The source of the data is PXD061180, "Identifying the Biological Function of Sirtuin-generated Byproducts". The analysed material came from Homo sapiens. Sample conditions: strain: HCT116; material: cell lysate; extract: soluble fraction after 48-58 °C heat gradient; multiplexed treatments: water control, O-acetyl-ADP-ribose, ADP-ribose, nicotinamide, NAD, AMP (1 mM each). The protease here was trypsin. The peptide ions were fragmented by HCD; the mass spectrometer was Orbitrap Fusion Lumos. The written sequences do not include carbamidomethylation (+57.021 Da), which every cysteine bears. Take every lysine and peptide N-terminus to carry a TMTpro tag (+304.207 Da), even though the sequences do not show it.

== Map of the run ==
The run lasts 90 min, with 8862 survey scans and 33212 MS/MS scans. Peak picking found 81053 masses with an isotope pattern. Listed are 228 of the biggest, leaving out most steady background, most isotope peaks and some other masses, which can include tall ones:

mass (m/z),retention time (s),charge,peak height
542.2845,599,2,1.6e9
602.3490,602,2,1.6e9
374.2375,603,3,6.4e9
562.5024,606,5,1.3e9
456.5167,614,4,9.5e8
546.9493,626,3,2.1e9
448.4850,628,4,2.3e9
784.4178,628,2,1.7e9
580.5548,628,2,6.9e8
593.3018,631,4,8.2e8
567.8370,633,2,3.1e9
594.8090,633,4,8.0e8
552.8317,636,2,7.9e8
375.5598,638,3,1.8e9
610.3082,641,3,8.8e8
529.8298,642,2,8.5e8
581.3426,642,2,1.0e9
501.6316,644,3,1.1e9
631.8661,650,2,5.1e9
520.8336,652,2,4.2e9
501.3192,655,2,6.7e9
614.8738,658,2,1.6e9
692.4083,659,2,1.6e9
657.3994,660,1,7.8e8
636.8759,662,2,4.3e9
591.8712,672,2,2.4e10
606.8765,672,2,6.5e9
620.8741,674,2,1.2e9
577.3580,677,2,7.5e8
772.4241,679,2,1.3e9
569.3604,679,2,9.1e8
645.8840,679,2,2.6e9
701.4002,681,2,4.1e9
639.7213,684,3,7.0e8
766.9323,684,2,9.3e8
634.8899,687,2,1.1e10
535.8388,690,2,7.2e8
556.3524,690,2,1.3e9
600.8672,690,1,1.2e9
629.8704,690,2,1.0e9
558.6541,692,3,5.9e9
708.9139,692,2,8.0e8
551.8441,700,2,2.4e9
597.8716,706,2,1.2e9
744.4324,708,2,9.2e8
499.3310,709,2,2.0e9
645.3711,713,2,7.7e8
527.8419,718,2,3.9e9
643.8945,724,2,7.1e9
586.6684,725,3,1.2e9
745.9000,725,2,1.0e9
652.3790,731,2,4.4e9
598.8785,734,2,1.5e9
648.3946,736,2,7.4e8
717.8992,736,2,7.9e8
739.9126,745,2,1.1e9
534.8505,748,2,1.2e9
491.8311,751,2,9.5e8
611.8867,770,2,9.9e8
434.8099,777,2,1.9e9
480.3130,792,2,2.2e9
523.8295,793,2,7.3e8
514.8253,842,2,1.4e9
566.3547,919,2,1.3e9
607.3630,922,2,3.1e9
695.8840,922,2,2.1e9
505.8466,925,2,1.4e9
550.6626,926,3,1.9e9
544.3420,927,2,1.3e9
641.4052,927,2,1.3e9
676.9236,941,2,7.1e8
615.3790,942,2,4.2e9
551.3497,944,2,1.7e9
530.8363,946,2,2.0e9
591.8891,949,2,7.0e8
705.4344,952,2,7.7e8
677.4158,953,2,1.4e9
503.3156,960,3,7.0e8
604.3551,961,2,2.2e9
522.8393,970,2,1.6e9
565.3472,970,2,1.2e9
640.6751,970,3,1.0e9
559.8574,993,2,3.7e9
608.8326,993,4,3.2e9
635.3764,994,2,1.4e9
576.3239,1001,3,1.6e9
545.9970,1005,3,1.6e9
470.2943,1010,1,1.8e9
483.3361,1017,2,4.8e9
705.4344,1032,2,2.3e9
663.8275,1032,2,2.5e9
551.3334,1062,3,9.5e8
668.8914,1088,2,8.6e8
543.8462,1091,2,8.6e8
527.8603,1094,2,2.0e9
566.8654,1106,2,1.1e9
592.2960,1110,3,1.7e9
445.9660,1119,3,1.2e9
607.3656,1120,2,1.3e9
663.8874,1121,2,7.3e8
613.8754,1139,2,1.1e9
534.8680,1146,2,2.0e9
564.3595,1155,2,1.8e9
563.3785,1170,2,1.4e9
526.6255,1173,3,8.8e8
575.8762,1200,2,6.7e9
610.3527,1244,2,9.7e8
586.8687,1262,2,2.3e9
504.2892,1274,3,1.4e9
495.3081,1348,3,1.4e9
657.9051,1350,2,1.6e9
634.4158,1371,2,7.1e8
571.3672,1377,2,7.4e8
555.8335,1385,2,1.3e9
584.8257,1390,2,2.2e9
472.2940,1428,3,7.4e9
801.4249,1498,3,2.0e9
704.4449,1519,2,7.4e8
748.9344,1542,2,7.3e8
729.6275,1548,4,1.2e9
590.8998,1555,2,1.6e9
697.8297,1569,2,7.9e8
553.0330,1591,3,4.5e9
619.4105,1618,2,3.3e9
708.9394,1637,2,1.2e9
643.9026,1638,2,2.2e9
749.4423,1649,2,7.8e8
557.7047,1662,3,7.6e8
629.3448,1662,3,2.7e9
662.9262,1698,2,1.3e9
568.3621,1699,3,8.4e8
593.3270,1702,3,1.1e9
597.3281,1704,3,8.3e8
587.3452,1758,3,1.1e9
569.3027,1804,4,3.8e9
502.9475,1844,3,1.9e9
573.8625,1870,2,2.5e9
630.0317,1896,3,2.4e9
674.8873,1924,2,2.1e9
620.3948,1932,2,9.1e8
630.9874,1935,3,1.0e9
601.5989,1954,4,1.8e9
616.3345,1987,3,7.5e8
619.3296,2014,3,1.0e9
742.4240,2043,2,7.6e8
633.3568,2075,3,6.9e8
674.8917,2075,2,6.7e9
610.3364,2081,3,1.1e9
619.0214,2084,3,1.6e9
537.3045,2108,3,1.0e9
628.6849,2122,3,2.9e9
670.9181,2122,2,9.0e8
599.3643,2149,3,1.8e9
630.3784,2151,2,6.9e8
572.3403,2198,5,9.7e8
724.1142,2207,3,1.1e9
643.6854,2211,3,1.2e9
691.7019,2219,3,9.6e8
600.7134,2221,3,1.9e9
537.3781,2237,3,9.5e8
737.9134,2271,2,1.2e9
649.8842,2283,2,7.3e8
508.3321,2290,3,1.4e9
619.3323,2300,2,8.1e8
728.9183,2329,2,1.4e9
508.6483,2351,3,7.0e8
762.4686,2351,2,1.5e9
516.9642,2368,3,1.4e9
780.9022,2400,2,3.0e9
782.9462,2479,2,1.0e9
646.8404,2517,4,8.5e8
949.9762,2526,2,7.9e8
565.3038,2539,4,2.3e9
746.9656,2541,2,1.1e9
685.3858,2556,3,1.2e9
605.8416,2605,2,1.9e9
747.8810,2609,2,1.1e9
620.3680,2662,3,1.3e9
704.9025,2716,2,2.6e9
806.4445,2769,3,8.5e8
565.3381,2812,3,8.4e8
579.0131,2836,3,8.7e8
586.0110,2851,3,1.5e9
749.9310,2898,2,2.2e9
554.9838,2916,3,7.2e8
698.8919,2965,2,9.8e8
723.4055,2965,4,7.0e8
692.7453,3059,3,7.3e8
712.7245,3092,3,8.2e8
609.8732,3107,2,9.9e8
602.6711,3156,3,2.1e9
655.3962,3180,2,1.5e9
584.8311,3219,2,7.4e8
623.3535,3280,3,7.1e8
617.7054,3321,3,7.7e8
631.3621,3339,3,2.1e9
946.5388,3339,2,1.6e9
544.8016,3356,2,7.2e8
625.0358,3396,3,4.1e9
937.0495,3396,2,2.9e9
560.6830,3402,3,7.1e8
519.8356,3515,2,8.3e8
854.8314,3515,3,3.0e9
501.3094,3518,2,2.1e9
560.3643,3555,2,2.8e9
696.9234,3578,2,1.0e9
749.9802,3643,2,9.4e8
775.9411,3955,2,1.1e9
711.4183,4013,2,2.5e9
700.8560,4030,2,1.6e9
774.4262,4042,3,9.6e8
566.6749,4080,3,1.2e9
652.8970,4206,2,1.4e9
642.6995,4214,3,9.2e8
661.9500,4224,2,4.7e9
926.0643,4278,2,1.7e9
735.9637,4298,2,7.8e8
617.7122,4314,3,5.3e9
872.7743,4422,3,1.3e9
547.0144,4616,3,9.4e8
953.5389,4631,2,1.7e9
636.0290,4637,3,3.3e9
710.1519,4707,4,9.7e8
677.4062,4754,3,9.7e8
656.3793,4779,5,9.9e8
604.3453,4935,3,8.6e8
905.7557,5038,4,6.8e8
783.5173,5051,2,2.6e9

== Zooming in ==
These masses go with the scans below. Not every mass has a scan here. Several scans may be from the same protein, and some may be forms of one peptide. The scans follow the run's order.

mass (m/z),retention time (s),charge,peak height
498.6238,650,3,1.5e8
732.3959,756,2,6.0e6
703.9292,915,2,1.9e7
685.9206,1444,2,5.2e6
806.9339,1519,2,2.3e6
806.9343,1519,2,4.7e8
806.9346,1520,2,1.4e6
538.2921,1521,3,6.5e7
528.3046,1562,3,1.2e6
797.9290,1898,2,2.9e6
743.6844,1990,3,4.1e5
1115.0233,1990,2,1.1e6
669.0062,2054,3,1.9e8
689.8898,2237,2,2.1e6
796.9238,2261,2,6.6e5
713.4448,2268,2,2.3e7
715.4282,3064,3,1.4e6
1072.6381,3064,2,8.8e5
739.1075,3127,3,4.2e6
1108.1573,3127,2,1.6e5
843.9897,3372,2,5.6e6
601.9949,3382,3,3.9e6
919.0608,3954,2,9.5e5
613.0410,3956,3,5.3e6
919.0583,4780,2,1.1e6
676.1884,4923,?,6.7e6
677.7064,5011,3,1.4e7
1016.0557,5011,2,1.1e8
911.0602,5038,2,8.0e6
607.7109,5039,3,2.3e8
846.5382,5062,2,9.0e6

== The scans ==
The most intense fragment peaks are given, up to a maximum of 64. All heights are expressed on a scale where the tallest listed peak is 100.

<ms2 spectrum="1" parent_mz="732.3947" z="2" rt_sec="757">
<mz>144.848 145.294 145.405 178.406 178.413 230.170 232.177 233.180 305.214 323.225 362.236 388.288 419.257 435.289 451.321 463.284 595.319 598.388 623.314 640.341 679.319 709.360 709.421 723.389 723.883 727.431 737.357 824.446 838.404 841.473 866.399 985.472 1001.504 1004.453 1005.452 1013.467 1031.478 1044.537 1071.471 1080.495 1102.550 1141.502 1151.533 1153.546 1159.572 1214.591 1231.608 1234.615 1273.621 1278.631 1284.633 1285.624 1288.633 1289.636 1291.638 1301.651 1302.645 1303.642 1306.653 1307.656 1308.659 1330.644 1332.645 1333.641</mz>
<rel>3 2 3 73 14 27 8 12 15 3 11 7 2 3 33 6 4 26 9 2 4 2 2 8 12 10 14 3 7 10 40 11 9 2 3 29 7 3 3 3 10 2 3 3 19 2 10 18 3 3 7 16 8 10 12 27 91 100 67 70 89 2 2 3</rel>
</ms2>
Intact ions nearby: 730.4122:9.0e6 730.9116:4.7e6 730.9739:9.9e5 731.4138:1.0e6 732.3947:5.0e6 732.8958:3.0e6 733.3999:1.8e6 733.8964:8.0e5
Assigned peaks: y1 +K 451.321, y2 +F 598.388, y3 +E 727.431, y4 +N 841.473, y5 +C 1001.504, y6 +T 1102.550, b1 +G 362.236, b2 +T 463.284, b3 +C 623.314, b4 +N 737.357, b5 +E 866.399, b6 +F 1013.467, y3-18 709.421, y4-17 824.446, a2 435.289, a3 595.319, a4 709.360, a5 838.404, a6 985.472, p-18^2 723.389, p-17^2 723.883, cleaved tag 305.214
Proposed peptide: GTCNEFK
Assignment confidence: firm
Alternatives: none found
Protein: Cathepsin Z (CTSZ, Q9UBR2)

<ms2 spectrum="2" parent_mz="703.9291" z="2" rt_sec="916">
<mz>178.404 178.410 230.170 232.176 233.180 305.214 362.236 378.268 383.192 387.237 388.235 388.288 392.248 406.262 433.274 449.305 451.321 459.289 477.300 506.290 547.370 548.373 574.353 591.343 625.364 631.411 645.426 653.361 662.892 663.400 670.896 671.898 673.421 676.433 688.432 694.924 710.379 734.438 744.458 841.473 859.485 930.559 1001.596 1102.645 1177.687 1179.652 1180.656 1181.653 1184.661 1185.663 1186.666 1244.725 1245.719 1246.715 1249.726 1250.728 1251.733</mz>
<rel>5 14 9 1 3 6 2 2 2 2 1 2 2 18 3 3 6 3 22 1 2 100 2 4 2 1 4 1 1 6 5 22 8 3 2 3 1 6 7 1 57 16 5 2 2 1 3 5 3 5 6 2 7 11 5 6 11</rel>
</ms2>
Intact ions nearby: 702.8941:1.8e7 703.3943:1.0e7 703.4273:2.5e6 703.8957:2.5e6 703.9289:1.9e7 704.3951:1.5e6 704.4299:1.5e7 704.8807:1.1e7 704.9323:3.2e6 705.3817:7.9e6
Assigned peaks: y1 +K 451.321, y2 +P 548.373, y3 +D 663.400, y4 +A 734.438, y6 +PV 930.559, y7 +A 1001.596, b1 +T 406.262, b2 +A 477.300, b3 +P 574.353, b4 +V 673.421, b5 +A 744.458, b6 +D 859.485, b2-18 459.289, b6-18 841.473, a1 378.268, a2 449.305, a4 645.426, p-18^2 694.924, internal PVAD 383.192, cleaved tag 305.214
Proposed peptide: TAPVADPK
Assignment confidence: firm
Alternatives: none found
Protein: Thyroid receptor-interacting protein 11 (TRIP11, Q15643)

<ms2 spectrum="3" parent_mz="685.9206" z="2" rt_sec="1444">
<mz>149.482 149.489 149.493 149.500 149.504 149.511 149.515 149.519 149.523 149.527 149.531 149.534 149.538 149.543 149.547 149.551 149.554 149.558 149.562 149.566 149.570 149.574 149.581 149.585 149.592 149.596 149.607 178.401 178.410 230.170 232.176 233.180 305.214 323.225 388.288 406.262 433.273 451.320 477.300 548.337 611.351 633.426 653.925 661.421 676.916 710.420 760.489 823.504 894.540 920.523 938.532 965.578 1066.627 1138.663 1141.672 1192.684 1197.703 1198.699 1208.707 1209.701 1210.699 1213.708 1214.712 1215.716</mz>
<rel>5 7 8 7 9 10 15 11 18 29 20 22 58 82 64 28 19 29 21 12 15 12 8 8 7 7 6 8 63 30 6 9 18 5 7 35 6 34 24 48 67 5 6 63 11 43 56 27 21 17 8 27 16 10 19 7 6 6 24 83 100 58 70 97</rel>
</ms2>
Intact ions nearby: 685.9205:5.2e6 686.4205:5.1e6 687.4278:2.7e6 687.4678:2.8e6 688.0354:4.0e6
Assigned peaks: y1 +K 451.320, y2 +C 611.351, y3 +V 710.420, y4 +L 823.504, y5 +A 894.540, y6 +A 965.578, b1 +T 406.262, b2 +A 477.300, b3 +A 548.337, b4 +L 661.421, b5 +V 760.489, b6 +C 920.523, a4 633.426, p-18^2 676.916, cleaved tag 305.214
Proposed peptide: TAALVCK
Assignment confidence: firm
Alternatives: none found
Protein: F-box only protein 42 (FBXO42, Q6P3S6)

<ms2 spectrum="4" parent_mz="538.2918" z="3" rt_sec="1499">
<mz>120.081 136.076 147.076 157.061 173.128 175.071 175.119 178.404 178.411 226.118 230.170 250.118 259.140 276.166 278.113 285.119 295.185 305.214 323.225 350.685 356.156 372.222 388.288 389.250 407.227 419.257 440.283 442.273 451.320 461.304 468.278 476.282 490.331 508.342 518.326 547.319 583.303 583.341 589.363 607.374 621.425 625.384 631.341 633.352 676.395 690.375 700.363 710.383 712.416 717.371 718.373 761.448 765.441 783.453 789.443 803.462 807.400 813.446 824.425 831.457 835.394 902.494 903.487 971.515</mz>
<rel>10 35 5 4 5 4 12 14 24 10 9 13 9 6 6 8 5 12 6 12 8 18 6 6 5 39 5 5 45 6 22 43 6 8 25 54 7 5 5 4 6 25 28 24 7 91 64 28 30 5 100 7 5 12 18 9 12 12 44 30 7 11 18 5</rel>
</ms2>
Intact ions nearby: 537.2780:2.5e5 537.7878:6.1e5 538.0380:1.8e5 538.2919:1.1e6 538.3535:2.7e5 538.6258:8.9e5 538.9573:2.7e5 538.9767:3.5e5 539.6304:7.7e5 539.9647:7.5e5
Assigned peaks: y1 +R 175.119, y2 +T 276.166, y3 +I 389.250, y4 +S 476.282, y5 +A 547.319, y6 +Y 710.383, y7 +N 824.425, b1 +N 419.257, b2 +V 518.326, b3 +D 633.352, b4 +G 690.375, b5 +V 789.443, b6 +N 903.487, y2-17 259.140, y3-17 372.222, y7-17 807.400, a2 490.331, a5 761.448, internal NY-28 250.118, internal NY 278.113, immonium Y 136.076, cleaved tag 305.214
Proposed peptide: NVDGVNYASITR
Assignment confidence: firm
Alternatives: none found
Protein: Cathepsin Z (CTSZ, Q9UBR2)

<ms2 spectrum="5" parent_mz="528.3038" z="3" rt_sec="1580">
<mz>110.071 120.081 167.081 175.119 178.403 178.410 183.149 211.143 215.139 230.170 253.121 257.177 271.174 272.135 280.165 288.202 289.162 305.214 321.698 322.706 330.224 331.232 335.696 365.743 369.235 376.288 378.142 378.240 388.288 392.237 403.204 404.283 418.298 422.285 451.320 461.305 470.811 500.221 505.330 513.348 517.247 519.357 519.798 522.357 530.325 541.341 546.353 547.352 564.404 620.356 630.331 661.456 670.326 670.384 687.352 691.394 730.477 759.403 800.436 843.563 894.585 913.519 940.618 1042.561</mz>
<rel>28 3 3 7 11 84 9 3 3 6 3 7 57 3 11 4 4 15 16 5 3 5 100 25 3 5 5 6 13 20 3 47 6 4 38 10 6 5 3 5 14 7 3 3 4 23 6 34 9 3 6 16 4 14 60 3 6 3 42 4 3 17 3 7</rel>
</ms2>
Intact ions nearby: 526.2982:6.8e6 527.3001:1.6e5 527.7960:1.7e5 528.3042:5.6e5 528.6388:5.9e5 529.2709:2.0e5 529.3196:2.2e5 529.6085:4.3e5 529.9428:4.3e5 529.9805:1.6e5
Assigned peaks: y1 +R 175.119, y2 +N 289.162, y3 +N 403.204, y4 +N 517.247, y5 +I 630.331, y6 +G 687.352, y7 +L 800.436, y8 +L 913.519, y9 +E 1042.561, b1 +V 404.283, b2 +H 541.341, b2^2 271.174, b3 +E 670.384, b3^2 335.696, b4^2 +L 392.237, y2-17 272.135, y4-17 500.221, y6-17 670.326, a1 376.288, a2 513.348, immonium H 110.071, cleaved tag 305.214
Proposed peptide: VHELLGINNNR
Assignment confidence: firm
Alternatives: none found
Protein: Vacuolar protein sorting-associated protein 45 (VPS45, Q9NRW7)

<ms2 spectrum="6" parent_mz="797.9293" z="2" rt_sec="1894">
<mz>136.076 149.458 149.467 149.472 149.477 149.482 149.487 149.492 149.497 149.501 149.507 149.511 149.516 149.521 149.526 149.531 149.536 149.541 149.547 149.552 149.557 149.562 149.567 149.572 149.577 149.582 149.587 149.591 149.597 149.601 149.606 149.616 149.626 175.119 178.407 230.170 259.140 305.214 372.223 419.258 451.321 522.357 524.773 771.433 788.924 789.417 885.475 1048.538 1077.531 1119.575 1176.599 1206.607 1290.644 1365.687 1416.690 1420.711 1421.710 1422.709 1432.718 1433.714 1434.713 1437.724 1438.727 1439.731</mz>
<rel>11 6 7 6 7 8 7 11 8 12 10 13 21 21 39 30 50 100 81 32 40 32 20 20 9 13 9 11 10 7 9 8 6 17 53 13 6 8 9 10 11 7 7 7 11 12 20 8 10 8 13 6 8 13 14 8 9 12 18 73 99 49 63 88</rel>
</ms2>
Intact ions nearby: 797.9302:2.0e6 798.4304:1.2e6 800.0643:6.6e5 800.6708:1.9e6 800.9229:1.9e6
Assigned peaks: y1 +R 175.119, y10 1077.531, y11 +V 1176.599, b1 +N 419.258, b5 771.433, b6 +N 885.475, b7 +Y 1048.538, b8 +A 1119.575, b9 +S 1206.607, y2-17 259.140, y3-17 372.223, p-18^2 788.924, p-17^2 789.417, immonium Y 136.076, cleaved tag 305.214
Proposed peptide: NVD(-h2o)GVNYASITR
Assignment confidence: tentative
Alternatives: none found
Protein: Cathepsin Z (CTSZ, Q9UBR2), if the peptide is right

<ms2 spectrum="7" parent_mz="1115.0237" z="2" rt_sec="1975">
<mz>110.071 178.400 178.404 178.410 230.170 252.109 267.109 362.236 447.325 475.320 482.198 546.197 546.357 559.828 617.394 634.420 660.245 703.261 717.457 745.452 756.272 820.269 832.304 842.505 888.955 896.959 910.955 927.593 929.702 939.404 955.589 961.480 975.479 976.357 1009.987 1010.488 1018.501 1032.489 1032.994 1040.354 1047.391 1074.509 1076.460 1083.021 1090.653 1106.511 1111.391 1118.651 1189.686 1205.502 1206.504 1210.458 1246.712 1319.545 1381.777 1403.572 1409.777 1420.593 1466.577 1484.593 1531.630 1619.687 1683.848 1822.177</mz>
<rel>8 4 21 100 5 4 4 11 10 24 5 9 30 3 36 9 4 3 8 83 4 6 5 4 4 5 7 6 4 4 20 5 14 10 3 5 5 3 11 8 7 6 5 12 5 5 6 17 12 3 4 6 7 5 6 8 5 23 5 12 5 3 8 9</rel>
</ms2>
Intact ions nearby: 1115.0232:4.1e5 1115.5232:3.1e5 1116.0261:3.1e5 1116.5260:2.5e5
Assigned peaks: y4 546.197, y5 +N 660.245, y6 +C 820.269, y8 +GY 1040.354, y9 +A 1111.391, y12 +PLY 1484.593, b1 +G 362.236, b2 +I 475.320, b3 +A 546.357, b4 +A 617.394, b5 +Q 745.452, b6 +P 842.505, b7 +L 955.589, b8 +Y 1118.651, b9 +A 1189.686, b10 +G 1246.712, b11 +Y 1409.777, b13 +CN 1683.848, b14^2 +H 910.955, b15^2 +E 975.479, y4-64 482.198, y6-64 756.272, y8-64 976.357, y9-64 1047.391, y10-64 1210.458, y12-64 1420.593, y12-18 1466.577, y14-64 1619.687, a2 447.325, a5 717.457, a7 927.593, a8 1090.653, a11 1381.777, p-64^2 1083.021, p-17^2 1106.511, internal NH 252.109, internal HE 267.109, immonium H 110.071
Proposed peptide: GIAAQPLYAGYCNHENM(ox)
Assignment confidence: firm
Alternatives: none found
Protein: Beta-hexosaminidase subunit beta (HEXB, P07686)

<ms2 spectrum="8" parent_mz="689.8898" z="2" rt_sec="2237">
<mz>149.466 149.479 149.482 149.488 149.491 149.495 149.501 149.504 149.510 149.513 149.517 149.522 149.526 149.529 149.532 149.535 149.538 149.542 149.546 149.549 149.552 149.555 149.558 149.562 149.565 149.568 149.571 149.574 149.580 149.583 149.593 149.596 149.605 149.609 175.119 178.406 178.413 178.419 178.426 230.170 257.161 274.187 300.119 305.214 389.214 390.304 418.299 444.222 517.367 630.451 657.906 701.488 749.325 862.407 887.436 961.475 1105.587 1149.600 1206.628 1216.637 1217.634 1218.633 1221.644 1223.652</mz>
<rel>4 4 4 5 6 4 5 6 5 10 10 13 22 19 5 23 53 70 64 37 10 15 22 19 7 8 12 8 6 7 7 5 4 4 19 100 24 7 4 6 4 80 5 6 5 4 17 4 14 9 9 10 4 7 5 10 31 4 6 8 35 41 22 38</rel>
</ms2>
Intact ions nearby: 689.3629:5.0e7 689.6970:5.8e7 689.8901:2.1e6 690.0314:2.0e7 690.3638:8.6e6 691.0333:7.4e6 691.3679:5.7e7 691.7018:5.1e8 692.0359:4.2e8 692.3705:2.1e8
Assigned peaks: y1 +R 175.119, y2 +V 274.187, y3 +D 389.214, y6 +ACE 749.325, y7 +L 862.407, y8 +V 961.475, b1 +L 418.299, b2 +V 517.367, b3 +L 630.451, b4 +A 701.488, b7 +CED 1105.587, y2-17 257.161, a1 390.304, cleaved tag 305.214
Proposed peptide: LVLACEDVR
Assignment confidence: firm
Alternatives: none found
Protein: Thyroid receptor-interacting protein 11 (TRIP11, Q15643)

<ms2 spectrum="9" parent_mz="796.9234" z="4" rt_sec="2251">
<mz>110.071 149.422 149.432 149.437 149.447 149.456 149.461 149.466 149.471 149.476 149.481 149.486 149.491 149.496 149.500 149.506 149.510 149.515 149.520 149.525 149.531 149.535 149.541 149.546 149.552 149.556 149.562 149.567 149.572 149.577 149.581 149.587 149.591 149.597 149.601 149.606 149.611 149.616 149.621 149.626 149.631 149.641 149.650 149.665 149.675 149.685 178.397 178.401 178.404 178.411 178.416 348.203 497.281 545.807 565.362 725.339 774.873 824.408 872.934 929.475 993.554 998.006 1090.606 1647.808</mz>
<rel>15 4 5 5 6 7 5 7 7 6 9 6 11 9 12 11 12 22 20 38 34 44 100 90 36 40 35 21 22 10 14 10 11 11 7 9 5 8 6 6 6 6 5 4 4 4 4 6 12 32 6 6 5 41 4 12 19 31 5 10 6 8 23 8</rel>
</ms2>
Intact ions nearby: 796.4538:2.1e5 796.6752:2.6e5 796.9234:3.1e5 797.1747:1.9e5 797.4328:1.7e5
Assigned peaks: -
Proposed peptide: none found

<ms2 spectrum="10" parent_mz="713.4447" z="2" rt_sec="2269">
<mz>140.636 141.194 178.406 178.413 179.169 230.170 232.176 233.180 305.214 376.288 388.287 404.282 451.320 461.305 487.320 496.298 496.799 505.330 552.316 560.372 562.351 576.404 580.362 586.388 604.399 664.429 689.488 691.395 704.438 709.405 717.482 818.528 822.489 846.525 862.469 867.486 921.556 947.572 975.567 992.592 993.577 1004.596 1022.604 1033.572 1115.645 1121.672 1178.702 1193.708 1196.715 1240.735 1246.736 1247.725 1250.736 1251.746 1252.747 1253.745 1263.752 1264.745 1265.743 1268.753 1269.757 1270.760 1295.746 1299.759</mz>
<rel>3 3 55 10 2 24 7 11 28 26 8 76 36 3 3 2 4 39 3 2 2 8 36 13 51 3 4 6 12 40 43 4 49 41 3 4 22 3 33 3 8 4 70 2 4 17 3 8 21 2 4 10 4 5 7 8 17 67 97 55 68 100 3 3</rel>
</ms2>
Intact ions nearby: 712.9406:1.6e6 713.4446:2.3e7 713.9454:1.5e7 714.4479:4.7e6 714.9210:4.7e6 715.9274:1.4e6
Assigned peaks: y1 +K 451.320, y2 +E 580.362, y3 +E 709.405, y4 +L 822.489, y5 +V 921.556, y6 +T 1022.604, b1 +V 404.282, b2 +T 505.330, b3 +V 604.399, b4 +L 717.482, b5 +E 846.525, b6 +E 975.567, y2-18 562.351, y3-18 691.395, y6-18 1004.596, b2-18 487.320, b3-18 586.388, a1 376.288, a3 576.404, a4 689.488, a5 818.528, a6 947.572, p-18^2 704.438, cleaved tag 305.214
Proposed peptide: VTVLEEK
Assignment confidence: firm
Alternatives: none found
Protein: Thyroid receptor-interacting protein 11 (TRIP11, Q15643)

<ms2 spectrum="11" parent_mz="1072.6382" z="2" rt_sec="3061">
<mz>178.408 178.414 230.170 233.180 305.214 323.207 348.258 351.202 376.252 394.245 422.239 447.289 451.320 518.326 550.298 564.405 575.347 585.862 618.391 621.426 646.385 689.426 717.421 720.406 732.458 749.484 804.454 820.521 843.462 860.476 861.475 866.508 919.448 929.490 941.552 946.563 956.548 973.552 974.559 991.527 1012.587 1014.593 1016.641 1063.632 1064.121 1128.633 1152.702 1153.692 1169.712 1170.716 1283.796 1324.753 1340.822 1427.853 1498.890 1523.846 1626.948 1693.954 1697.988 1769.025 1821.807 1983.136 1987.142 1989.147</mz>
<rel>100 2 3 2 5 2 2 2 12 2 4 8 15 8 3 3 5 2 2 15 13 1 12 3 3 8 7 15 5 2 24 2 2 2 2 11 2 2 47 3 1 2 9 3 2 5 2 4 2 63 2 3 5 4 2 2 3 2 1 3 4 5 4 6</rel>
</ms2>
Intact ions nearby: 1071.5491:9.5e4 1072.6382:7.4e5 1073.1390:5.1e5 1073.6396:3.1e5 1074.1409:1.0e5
Assigned peaks: y1 +K 451.320, y2 +L 564.405, y3 +G 621.426, y4 +Q 749.484, y5 +A 820.521, y7 +PV 1016.641, y9 +PG 1170.716, y9^2 585.862, y10 +L 1283.796, y11 +G 1340.822, y12 +S 1427.853, y13 +A 1498.890, y15 +GA 1626.948, y16 +A 1697.988, y17 +A 1769.025, b1 +A 376.252, b2 +A 447.289, b3 +A 518.326, b4 +G 575.347, b5 +A 646.385, b6 +A 717.421, b7 +S 804.454, b8 +G 861.475, b9 +L 974.559, b11 +PG 1128.633, b13 +PV 1324.753, b15 +AQ 1523.846, b17 +GL 1693.954, y4-17 732.458, y9-17 1153.692, b8-18 843.462, b9-18 956.548, a1 348.258, a5 618.391, a6 689.426, a9 946.563, p-18^2 1063.632, p-17^2 1064.121, internal PGPV 351.202, internal PGPVA 422.239, internal PGPVAQ 550.298, cleaved tag 305.214
Proposed peptide: AAAGAASGLPGPVAQGLK
Assignment confidence: firm
Alternatives: none found
Protein: Importin-9 (IPO9, Q96P70)

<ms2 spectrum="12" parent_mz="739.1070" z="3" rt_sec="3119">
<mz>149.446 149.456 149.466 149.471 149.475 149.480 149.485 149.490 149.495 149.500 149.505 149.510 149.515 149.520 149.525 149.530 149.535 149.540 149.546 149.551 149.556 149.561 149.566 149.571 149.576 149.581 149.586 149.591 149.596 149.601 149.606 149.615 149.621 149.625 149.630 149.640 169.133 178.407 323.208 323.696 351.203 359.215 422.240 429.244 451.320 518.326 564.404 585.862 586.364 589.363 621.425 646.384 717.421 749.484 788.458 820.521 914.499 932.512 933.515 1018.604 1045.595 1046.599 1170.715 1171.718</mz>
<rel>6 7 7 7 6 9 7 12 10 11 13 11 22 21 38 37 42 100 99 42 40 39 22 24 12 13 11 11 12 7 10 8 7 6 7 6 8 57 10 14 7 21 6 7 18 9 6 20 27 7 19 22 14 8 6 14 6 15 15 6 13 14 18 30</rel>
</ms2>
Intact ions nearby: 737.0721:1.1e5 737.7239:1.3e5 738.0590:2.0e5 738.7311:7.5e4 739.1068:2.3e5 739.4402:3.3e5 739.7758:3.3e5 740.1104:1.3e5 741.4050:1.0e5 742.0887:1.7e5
Against scan 11, this peptide measures about 71.04 Da heavier. Recurring here: scan 11's b3, y1, y2, y3, y4, y5, y9 and y9^2. Shifted by that mass: that scan's b4 to 646.384 (b5 here), b5 to 717.421 (b6 here), b6 to 788.458 (b7 here), b8 to 932.512 (b9 here), b9 to 1045.595 (b10 here).
Assigned peaks: y1 +K 451.320, y2 +L 564.404, y3 +G 621.425, y4 +Q 749.484, y5 +A 820.521, y9 1170.715, y9^2 585.862, b3 +AAA 518.326, b4 +A 589.363, b5 +G 646.384, b6 +A 717.421, b7 +A 788.458, b9 +SG 932.512, b10 +L 1045.595, b9-18 914.499, y9^2 13C 586.364, b9 13C 933.515, b10 13C 1046.599
Proposed peptide: AAAAGAASGLPGPVAQGLK
Assignment confidence: firm
Alternatives: none found
Protein: Importin-9 (IPO9, Q96P70)

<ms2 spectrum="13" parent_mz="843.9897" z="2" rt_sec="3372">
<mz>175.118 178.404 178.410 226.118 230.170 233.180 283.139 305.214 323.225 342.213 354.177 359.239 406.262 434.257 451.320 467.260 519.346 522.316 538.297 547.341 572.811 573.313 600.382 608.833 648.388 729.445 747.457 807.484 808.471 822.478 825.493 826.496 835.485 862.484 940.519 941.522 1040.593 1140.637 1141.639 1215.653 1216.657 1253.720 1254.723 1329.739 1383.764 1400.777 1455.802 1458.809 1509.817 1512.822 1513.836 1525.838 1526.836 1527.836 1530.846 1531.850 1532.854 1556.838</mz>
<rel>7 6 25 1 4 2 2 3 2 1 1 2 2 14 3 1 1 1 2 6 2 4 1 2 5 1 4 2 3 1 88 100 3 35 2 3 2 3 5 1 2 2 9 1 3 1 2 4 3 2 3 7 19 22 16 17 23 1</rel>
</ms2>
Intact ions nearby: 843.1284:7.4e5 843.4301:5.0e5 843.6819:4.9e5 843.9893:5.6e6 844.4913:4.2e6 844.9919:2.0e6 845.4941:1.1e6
Assigned peaks: y1 +R 175.118, y3 +AI 359.239, y6 +GAL 600.382, y8 +PQ 825.493, y9 +D 940.519, y11 +TV 1140.637, y12 +L 1253.720, b1 +E 434.257, b2 +L 547.341, b3 +T 648.388, b4 +V 747.457, b5 +D 862.484, b9 1215.653, y3-17 342.213, y8-17 808.471, b4-18 729.445, b6-18 941.522, a1 406.262, a2 519.346, internal PQG 283.139, internal PQGA 354.177, internal PQGAL 467.260, internal PQGALA 538.297, cleaved tag 305.214, b9 13C 1216.657
Proposed peptide: ELTVDPQGALAIR
Assignment confidence: firm
Alternatives: none found
Protein: Importin-9 (IPO9, Q96P70)

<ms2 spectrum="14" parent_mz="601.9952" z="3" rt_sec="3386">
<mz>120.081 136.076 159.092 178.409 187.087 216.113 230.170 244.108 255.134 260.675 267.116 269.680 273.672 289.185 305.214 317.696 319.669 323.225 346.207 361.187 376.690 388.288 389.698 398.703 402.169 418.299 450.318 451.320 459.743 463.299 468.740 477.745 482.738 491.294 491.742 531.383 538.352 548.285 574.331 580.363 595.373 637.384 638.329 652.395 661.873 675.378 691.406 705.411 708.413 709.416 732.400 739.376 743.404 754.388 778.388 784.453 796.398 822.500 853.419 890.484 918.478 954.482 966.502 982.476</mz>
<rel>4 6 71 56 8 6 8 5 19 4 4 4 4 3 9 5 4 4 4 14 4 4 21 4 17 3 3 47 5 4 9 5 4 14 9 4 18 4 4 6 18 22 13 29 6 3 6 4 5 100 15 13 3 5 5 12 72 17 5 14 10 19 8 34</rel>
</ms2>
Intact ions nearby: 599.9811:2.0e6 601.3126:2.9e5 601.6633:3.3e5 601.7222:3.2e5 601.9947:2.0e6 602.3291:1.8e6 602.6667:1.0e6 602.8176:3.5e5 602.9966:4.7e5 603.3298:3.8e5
Assigned peaks: y1 +K 451.320, y2 +S 538.352, y2^2 269.680, y3 +G 595.373, y4 +G 652.395, y5 +G 709.416, y6 +L 822.500, b1 +W 491.294, b2 +M(ox) 638.329, b3 +T 739.376, b4 +G 796.398, b5 +W 982.476, y2-18^2 260.675, y3-18^2 289.185, y4-18^2 317.696, y5-18 691.406, y5-18^2 346.207, b2-64 574.331, b3-64 675.378, b4-64 732.400, b4-18 778.388, b5-64 918.478, a1 463.299, a5 954.482, internal GW-28 216.113, internal GW 244.108, immonium W 159.092, cleaved tag 305.214
Proposed peptide: WM(ox)TGWLGGGSK
Assignment confidence: firm
Alternatives: none found
Protein: Thyroid receptor-interacting protein 11 (TRIP11, Q15643)

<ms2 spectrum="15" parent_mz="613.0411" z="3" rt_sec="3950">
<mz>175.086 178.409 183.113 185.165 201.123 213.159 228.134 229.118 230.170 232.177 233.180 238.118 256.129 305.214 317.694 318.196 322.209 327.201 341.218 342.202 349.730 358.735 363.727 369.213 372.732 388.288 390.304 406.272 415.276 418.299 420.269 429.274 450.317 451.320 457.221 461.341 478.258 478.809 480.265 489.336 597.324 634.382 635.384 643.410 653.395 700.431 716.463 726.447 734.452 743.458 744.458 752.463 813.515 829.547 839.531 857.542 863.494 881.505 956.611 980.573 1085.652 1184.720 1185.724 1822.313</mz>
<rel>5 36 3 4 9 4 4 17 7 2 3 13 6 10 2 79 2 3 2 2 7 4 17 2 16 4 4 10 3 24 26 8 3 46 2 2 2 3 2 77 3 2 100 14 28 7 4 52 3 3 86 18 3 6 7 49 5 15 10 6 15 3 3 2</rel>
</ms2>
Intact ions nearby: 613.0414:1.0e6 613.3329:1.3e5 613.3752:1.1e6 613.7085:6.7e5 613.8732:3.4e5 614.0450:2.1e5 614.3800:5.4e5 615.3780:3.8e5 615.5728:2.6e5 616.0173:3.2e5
Assigned peaks: y1 +K 451.320, y2 +W(ox) 653.395, y2^2 327.201, y3 +V 752.463, y4 +E 881.505, y5 +V 980.573, b1 +L 418.299, b2 +A 489.336, b4 +PG 643.410, b5 +T 744.458, b6 +I 857.542, b7 +V 956.611, b8 +E 1085.652, b9 +V 1184.720, y2-18 635.384, y3-18 734.452, y4-18 863.494, b5-18 726.447, b6-18 839.531, a1 390.304, a2 461.341, a5 716.463, a6 829.547, internal IV-28 185.165, internal VE-28 201.123, internal IV 213.159, internal VE 229.118, internal PGT-18 238.118, internal PGT 256.129, internal IVE 342.202, internal PGTI 369.213, internal PGTIVE 597.324, cleaved tag 305.214, b9 13C 1185.724
Proposed peptide: LAPGTIVEVW(ox)K
Assignment confidence: good
Alternatives: none found
Protein: Beta-hexosaminidase subunit beta (HEXB, P07686)

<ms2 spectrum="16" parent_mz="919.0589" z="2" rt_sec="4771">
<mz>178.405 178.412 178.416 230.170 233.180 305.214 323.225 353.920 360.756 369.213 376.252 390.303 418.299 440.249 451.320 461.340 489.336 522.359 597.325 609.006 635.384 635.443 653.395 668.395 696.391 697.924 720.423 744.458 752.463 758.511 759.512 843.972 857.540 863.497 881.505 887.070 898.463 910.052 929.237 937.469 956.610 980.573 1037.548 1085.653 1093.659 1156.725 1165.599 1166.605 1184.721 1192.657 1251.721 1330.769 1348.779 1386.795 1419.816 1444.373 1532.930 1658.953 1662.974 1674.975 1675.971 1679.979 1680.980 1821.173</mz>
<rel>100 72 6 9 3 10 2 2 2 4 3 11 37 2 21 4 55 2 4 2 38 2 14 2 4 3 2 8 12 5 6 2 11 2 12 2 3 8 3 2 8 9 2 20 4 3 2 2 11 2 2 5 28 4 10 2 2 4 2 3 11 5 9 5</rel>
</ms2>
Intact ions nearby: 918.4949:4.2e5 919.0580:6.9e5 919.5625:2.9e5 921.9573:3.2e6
The same neutral mass as scan 15, at another charge, but 14 min later. Recurring here: that scan's b7, b8, b9, y1, y2, y3, y4 and y5.
Assigned peaks: y1 +K 451.320, y2 +W(ox) 653.395, y3 +V 752.463, y4 +E 881.505, y5 +V 980.573, y6 +I 1093.659, y8 +GT 1251.721, y9 +P 1348.779, y10 +A 1419.816, b1 +L 418.299, b2 +A 489.336, b5 +PGT 744.458, b6 +I 857.540, b7 +V 956.610, b8 +E 1085.653, b9 +V 1184.721, b10 +W(ox) 1386.795, y2-18 635.384, y4-18 863.497, y9-18 1330.769, a1 390.303, a2 461.340, a9 1156.725, p-18^2 910.052, internal PGTI 369.213, internal PGTIVE 597.325, cleaved tag 305.214
Proposed peptide: LAPGTIVEVW(ox)K
Assignment confidence: good
Alternatives: none found
Protein: Beta-hexosaminidase subunit beta (HEXB, P07686)

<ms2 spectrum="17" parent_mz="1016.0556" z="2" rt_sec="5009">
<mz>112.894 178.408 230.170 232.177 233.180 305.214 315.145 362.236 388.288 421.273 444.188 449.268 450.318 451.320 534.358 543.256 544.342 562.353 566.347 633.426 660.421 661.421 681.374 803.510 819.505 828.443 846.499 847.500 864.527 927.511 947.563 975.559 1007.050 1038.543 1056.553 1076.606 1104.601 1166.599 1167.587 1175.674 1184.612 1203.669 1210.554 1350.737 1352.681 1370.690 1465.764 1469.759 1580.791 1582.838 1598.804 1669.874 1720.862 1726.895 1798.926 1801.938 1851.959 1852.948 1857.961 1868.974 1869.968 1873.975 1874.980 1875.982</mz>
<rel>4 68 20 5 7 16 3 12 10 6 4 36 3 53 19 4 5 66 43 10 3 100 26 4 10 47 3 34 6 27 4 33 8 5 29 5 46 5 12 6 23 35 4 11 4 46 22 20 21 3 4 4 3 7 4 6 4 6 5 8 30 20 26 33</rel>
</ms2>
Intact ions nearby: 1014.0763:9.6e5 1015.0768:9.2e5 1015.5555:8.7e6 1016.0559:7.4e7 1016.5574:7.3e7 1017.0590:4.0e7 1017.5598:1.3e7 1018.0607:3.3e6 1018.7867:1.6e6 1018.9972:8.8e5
Assigned peaks: y1 +K 451.320, y2 +D 566.347, y3 +D 681.374, y4 +F 828.443, y5 +V 927.511, y6 +E 1056.553, y7 +Q 1184.612, y8 +W 1370.690, y9 +V 1469.759, y10 +I 1582.838, y11 +S 1669.874, b1 +G 362.236, b2 +S 449.268, b3 +I 562.353, b4 +V 661.421, b5 +W 847.500, b6 +Q 975.559, b7 +E 1104.601, b8 +V 1203.669, b9 +F 1350.737, b10 +D 1465.764, b11 +D 1580.791, y6-18 1038.543, y7-18 1166.599, y7-17 1167.587, y8-18 1352.681, b3-18 544.342, a2 421.273, a3 534.358, a4 633.426, a5 819.505, a6 947.563, a7 1076.606, a8 1175.674, p-18^2 1007.050, internal WQ 315.145, internal WQE 444.188, internal VWQE 543.256, cleaved tag 305.214
Proposed peptide: GSIVWQEVFDDK
Assignment confidence: firm
Alternatives: none found
Protein: Beta-hexosaminidase subunit beta (HEXB, P07686)

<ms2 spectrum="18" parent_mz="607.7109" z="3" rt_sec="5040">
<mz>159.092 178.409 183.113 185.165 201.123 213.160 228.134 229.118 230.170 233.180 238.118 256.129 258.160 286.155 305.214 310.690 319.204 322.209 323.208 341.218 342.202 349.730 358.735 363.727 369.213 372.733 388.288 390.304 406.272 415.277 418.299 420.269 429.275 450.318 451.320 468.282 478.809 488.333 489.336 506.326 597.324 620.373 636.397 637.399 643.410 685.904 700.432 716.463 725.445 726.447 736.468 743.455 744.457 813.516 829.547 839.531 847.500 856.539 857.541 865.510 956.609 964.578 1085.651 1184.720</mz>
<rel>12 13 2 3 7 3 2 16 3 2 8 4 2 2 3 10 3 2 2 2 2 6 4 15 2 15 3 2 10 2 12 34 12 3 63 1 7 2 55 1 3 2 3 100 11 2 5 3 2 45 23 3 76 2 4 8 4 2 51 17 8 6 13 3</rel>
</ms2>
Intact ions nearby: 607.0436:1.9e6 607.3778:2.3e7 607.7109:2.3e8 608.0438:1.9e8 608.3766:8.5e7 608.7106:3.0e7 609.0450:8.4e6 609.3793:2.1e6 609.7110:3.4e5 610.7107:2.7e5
Against scan 15, this peptide measures about 15.99 Da lighter. Recurring here: that scan's b2, b4, b5, b6, b7, b8, b9 and y1. Moved by the same mass, divided by the ion's charge: scan 15's y2 to 637.399, y2^2 to 319.204, y3 to 736.468, y4 to 865.510, y5 to 964.578.
Assigned peaks: y1 +K 451.320, y2 +W 637.399, y2^2 319.204, y3 +V 736.468, y4 +E 865.510, y5 +V 964.578, b1 +L 418.299, b2 +A 489.336, b4 +PG 643.410, b5 +T 744.457, b6 +I 857.541, b7 +V 956.609, b8 +E 1085.651, b9 +V 1184.720, y2-17 620.373, y2-17^2 310.690, y4-18 847.500, b5-18 726.447, b6-18 839.531, a1 390.304, a5 716.463, a6 829.547, internal IV-28 185.165, internal VE-28 201.123, internal IV 213.160, internal VE 229.118, internal PGT-18 238.118, internal PGT 256.129, internal VW-28 258.160, internal VW 286.155, internal IVE 342.202, internal PGTI 369.213, internal PGTIV 468.282, internal PGTIVE 597.324, immonium W 159.092, cleaved tag 305.214
Proposed peptide: LAPGTIVEVWK
Assignment confidence: firm
Alternatives: none found
Protein: Beta-hexosaminidase subunit beta (HEXB, P07686)

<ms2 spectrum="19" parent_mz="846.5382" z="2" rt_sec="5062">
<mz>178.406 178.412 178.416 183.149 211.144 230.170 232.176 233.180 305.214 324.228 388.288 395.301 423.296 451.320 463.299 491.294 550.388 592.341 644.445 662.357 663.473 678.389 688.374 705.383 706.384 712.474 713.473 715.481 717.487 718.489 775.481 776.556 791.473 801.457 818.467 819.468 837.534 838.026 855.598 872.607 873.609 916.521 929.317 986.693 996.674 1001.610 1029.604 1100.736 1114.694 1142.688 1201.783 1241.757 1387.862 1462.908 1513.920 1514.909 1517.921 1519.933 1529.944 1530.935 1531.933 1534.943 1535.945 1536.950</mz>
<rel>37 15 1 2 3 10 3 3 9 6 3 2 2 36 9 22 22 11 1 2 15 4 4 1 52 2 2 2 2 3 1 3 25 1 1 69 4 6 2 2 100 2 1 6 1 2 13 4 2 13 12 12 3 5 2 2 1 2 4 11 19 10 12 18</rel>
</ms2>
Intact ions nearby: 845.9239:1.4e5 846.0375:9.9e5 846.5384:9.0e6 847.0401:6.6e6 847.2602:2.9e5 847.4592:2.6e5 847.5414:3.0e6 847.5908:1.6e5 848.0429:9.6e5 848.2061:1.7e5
Assigned peaks: y1 +K 451.320, y2 +V 550.388, y3 +L 663.473, y4 +L 776.556, y5 +P 873.609, y6 +I 986.693, y7 +N 1100.736, y8 +T 1201.783, b1 +W 491.294, b2 +T 592.341, b3 +N 706.384, b4 +I 819.468, b5 +P 916.521, b6 +L 1029.604, b7 +L 1142.688, b8 +V 1241.757, b3-18 688.374, b4-18 801.457, a1 463.299, a3 678.389, a4 791.473, a6 1001.610, a7 1114.694, p-18^2 837.534, p-17^2 838.026, internal IP-28 183.149, internal IP 211.144, internal IPL 324.228, internal PLLV 423.296, cleaved tag 305.214
Proposed peptide: WTNIPLLVK
Assignment confidence: firm
Alternatives: none found
Protein: Importin-9 (IPO9, Q96P70)

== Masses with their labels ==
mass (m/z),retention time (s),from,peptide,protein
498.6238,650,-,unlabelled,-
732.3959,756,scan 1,GTCNEFK,CTSZ
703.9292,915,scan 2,TAPVADPK,TRIP11
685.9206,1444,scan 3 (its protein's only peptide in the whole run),TAALVCK,FBXO42 (rests on one peptide)
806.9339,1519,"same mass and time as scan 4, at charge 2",NVDGVNYASITR,CTSZ
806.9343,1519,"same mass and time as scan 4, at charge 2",NVDGVNYASITR,CTSZ
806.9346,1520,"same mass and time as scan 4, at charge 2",NVDGVNYASITR,CTSZ
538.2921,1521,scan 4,NVDGVNYASITR,CTSZ
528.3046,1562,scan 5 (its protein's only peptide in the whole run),VHELLGINNNR,VPS45 (rests on one peptide)
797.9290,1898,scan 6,NVD(-h2o)GVNYASITR (only a guess),"CTSZ, if the peptide is right"
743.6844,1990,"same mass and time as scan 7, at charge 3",GIAAQPLYAGYCNHENM(ox),HEXB
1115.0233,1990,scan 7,GIAAQPLYAGYCNHENM(ox),HEXB
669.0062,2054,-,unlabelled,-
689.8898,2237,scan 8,LVLACEDVR,TRIP11
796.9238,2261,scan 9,unlabelled,-
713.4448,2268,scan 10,VTVLEEK,TRIP11
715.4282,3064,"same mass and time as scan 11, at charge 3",AAAGAASGLPGPVAQGLK,IPO9
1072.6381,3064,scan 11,AAAGAASGLPGPVAQGLK,IPO9
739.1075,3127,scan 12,AAAAGAASGLPGPVAQGLK,IPO9
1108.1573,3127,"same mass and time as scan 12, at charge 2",AAAAGAASGLPGPVAQGLK,IPO9
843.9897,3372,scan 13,ELTVDPQGALAIR,IPO9
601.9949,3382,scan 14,WM(ox)TGWLGGGSK,TRIP11
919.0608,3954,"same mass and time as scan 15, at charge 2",LAPGTIVEVW(ox)K,HEXB
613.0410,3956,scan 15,LAPGTIVEVW(ox)K,HEXB
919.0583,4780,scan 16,LAPGTIVEVW(ox)K,HEXB
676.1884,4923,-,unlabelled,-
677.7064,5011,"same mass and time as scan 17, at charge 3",GSIVWQEVFDDK,HEXB
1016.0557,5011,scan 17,GSIVWQEVFDDK,HEXB
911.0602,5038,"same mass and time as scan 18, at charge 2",LAPGTIVEVWK,HEXB
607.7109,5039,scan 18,LAPGTIVEVWK,HEXB
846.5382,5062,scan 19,WTNIPLLVK,IPO9

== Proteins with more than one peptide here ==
- Scans 1 and 4: 2 peptides of Cathepsin Z (CTSZ, Q9UBR2). These scans cover residues 70-81 and 171-177 of its 303 residues. Scan 6 may belong here too.
- Scans 2, 8, 10 and 14: 4 peptides of Thyroid receptor-interacting protein 11 (TRIP11, Q15643). These scans cover residues 682-690, 879-886, 1613-1619 and 1831-1841 of its 1979 residues.
- Scans 7, 15, 16, 17 and 18: 3 peptides of Beta-hexosaminidase subunit beta (HEXB, P07686). These scans cover residues 401-412, 415-425 and 540-556 of its 556 residues.
- Scans 11, 12, 13 and 19: 4 peptides of Importin-9 (IPO9, Q96P70). These scans cover residues 4-22, 62-74 and 908-916 of its 1041 residues.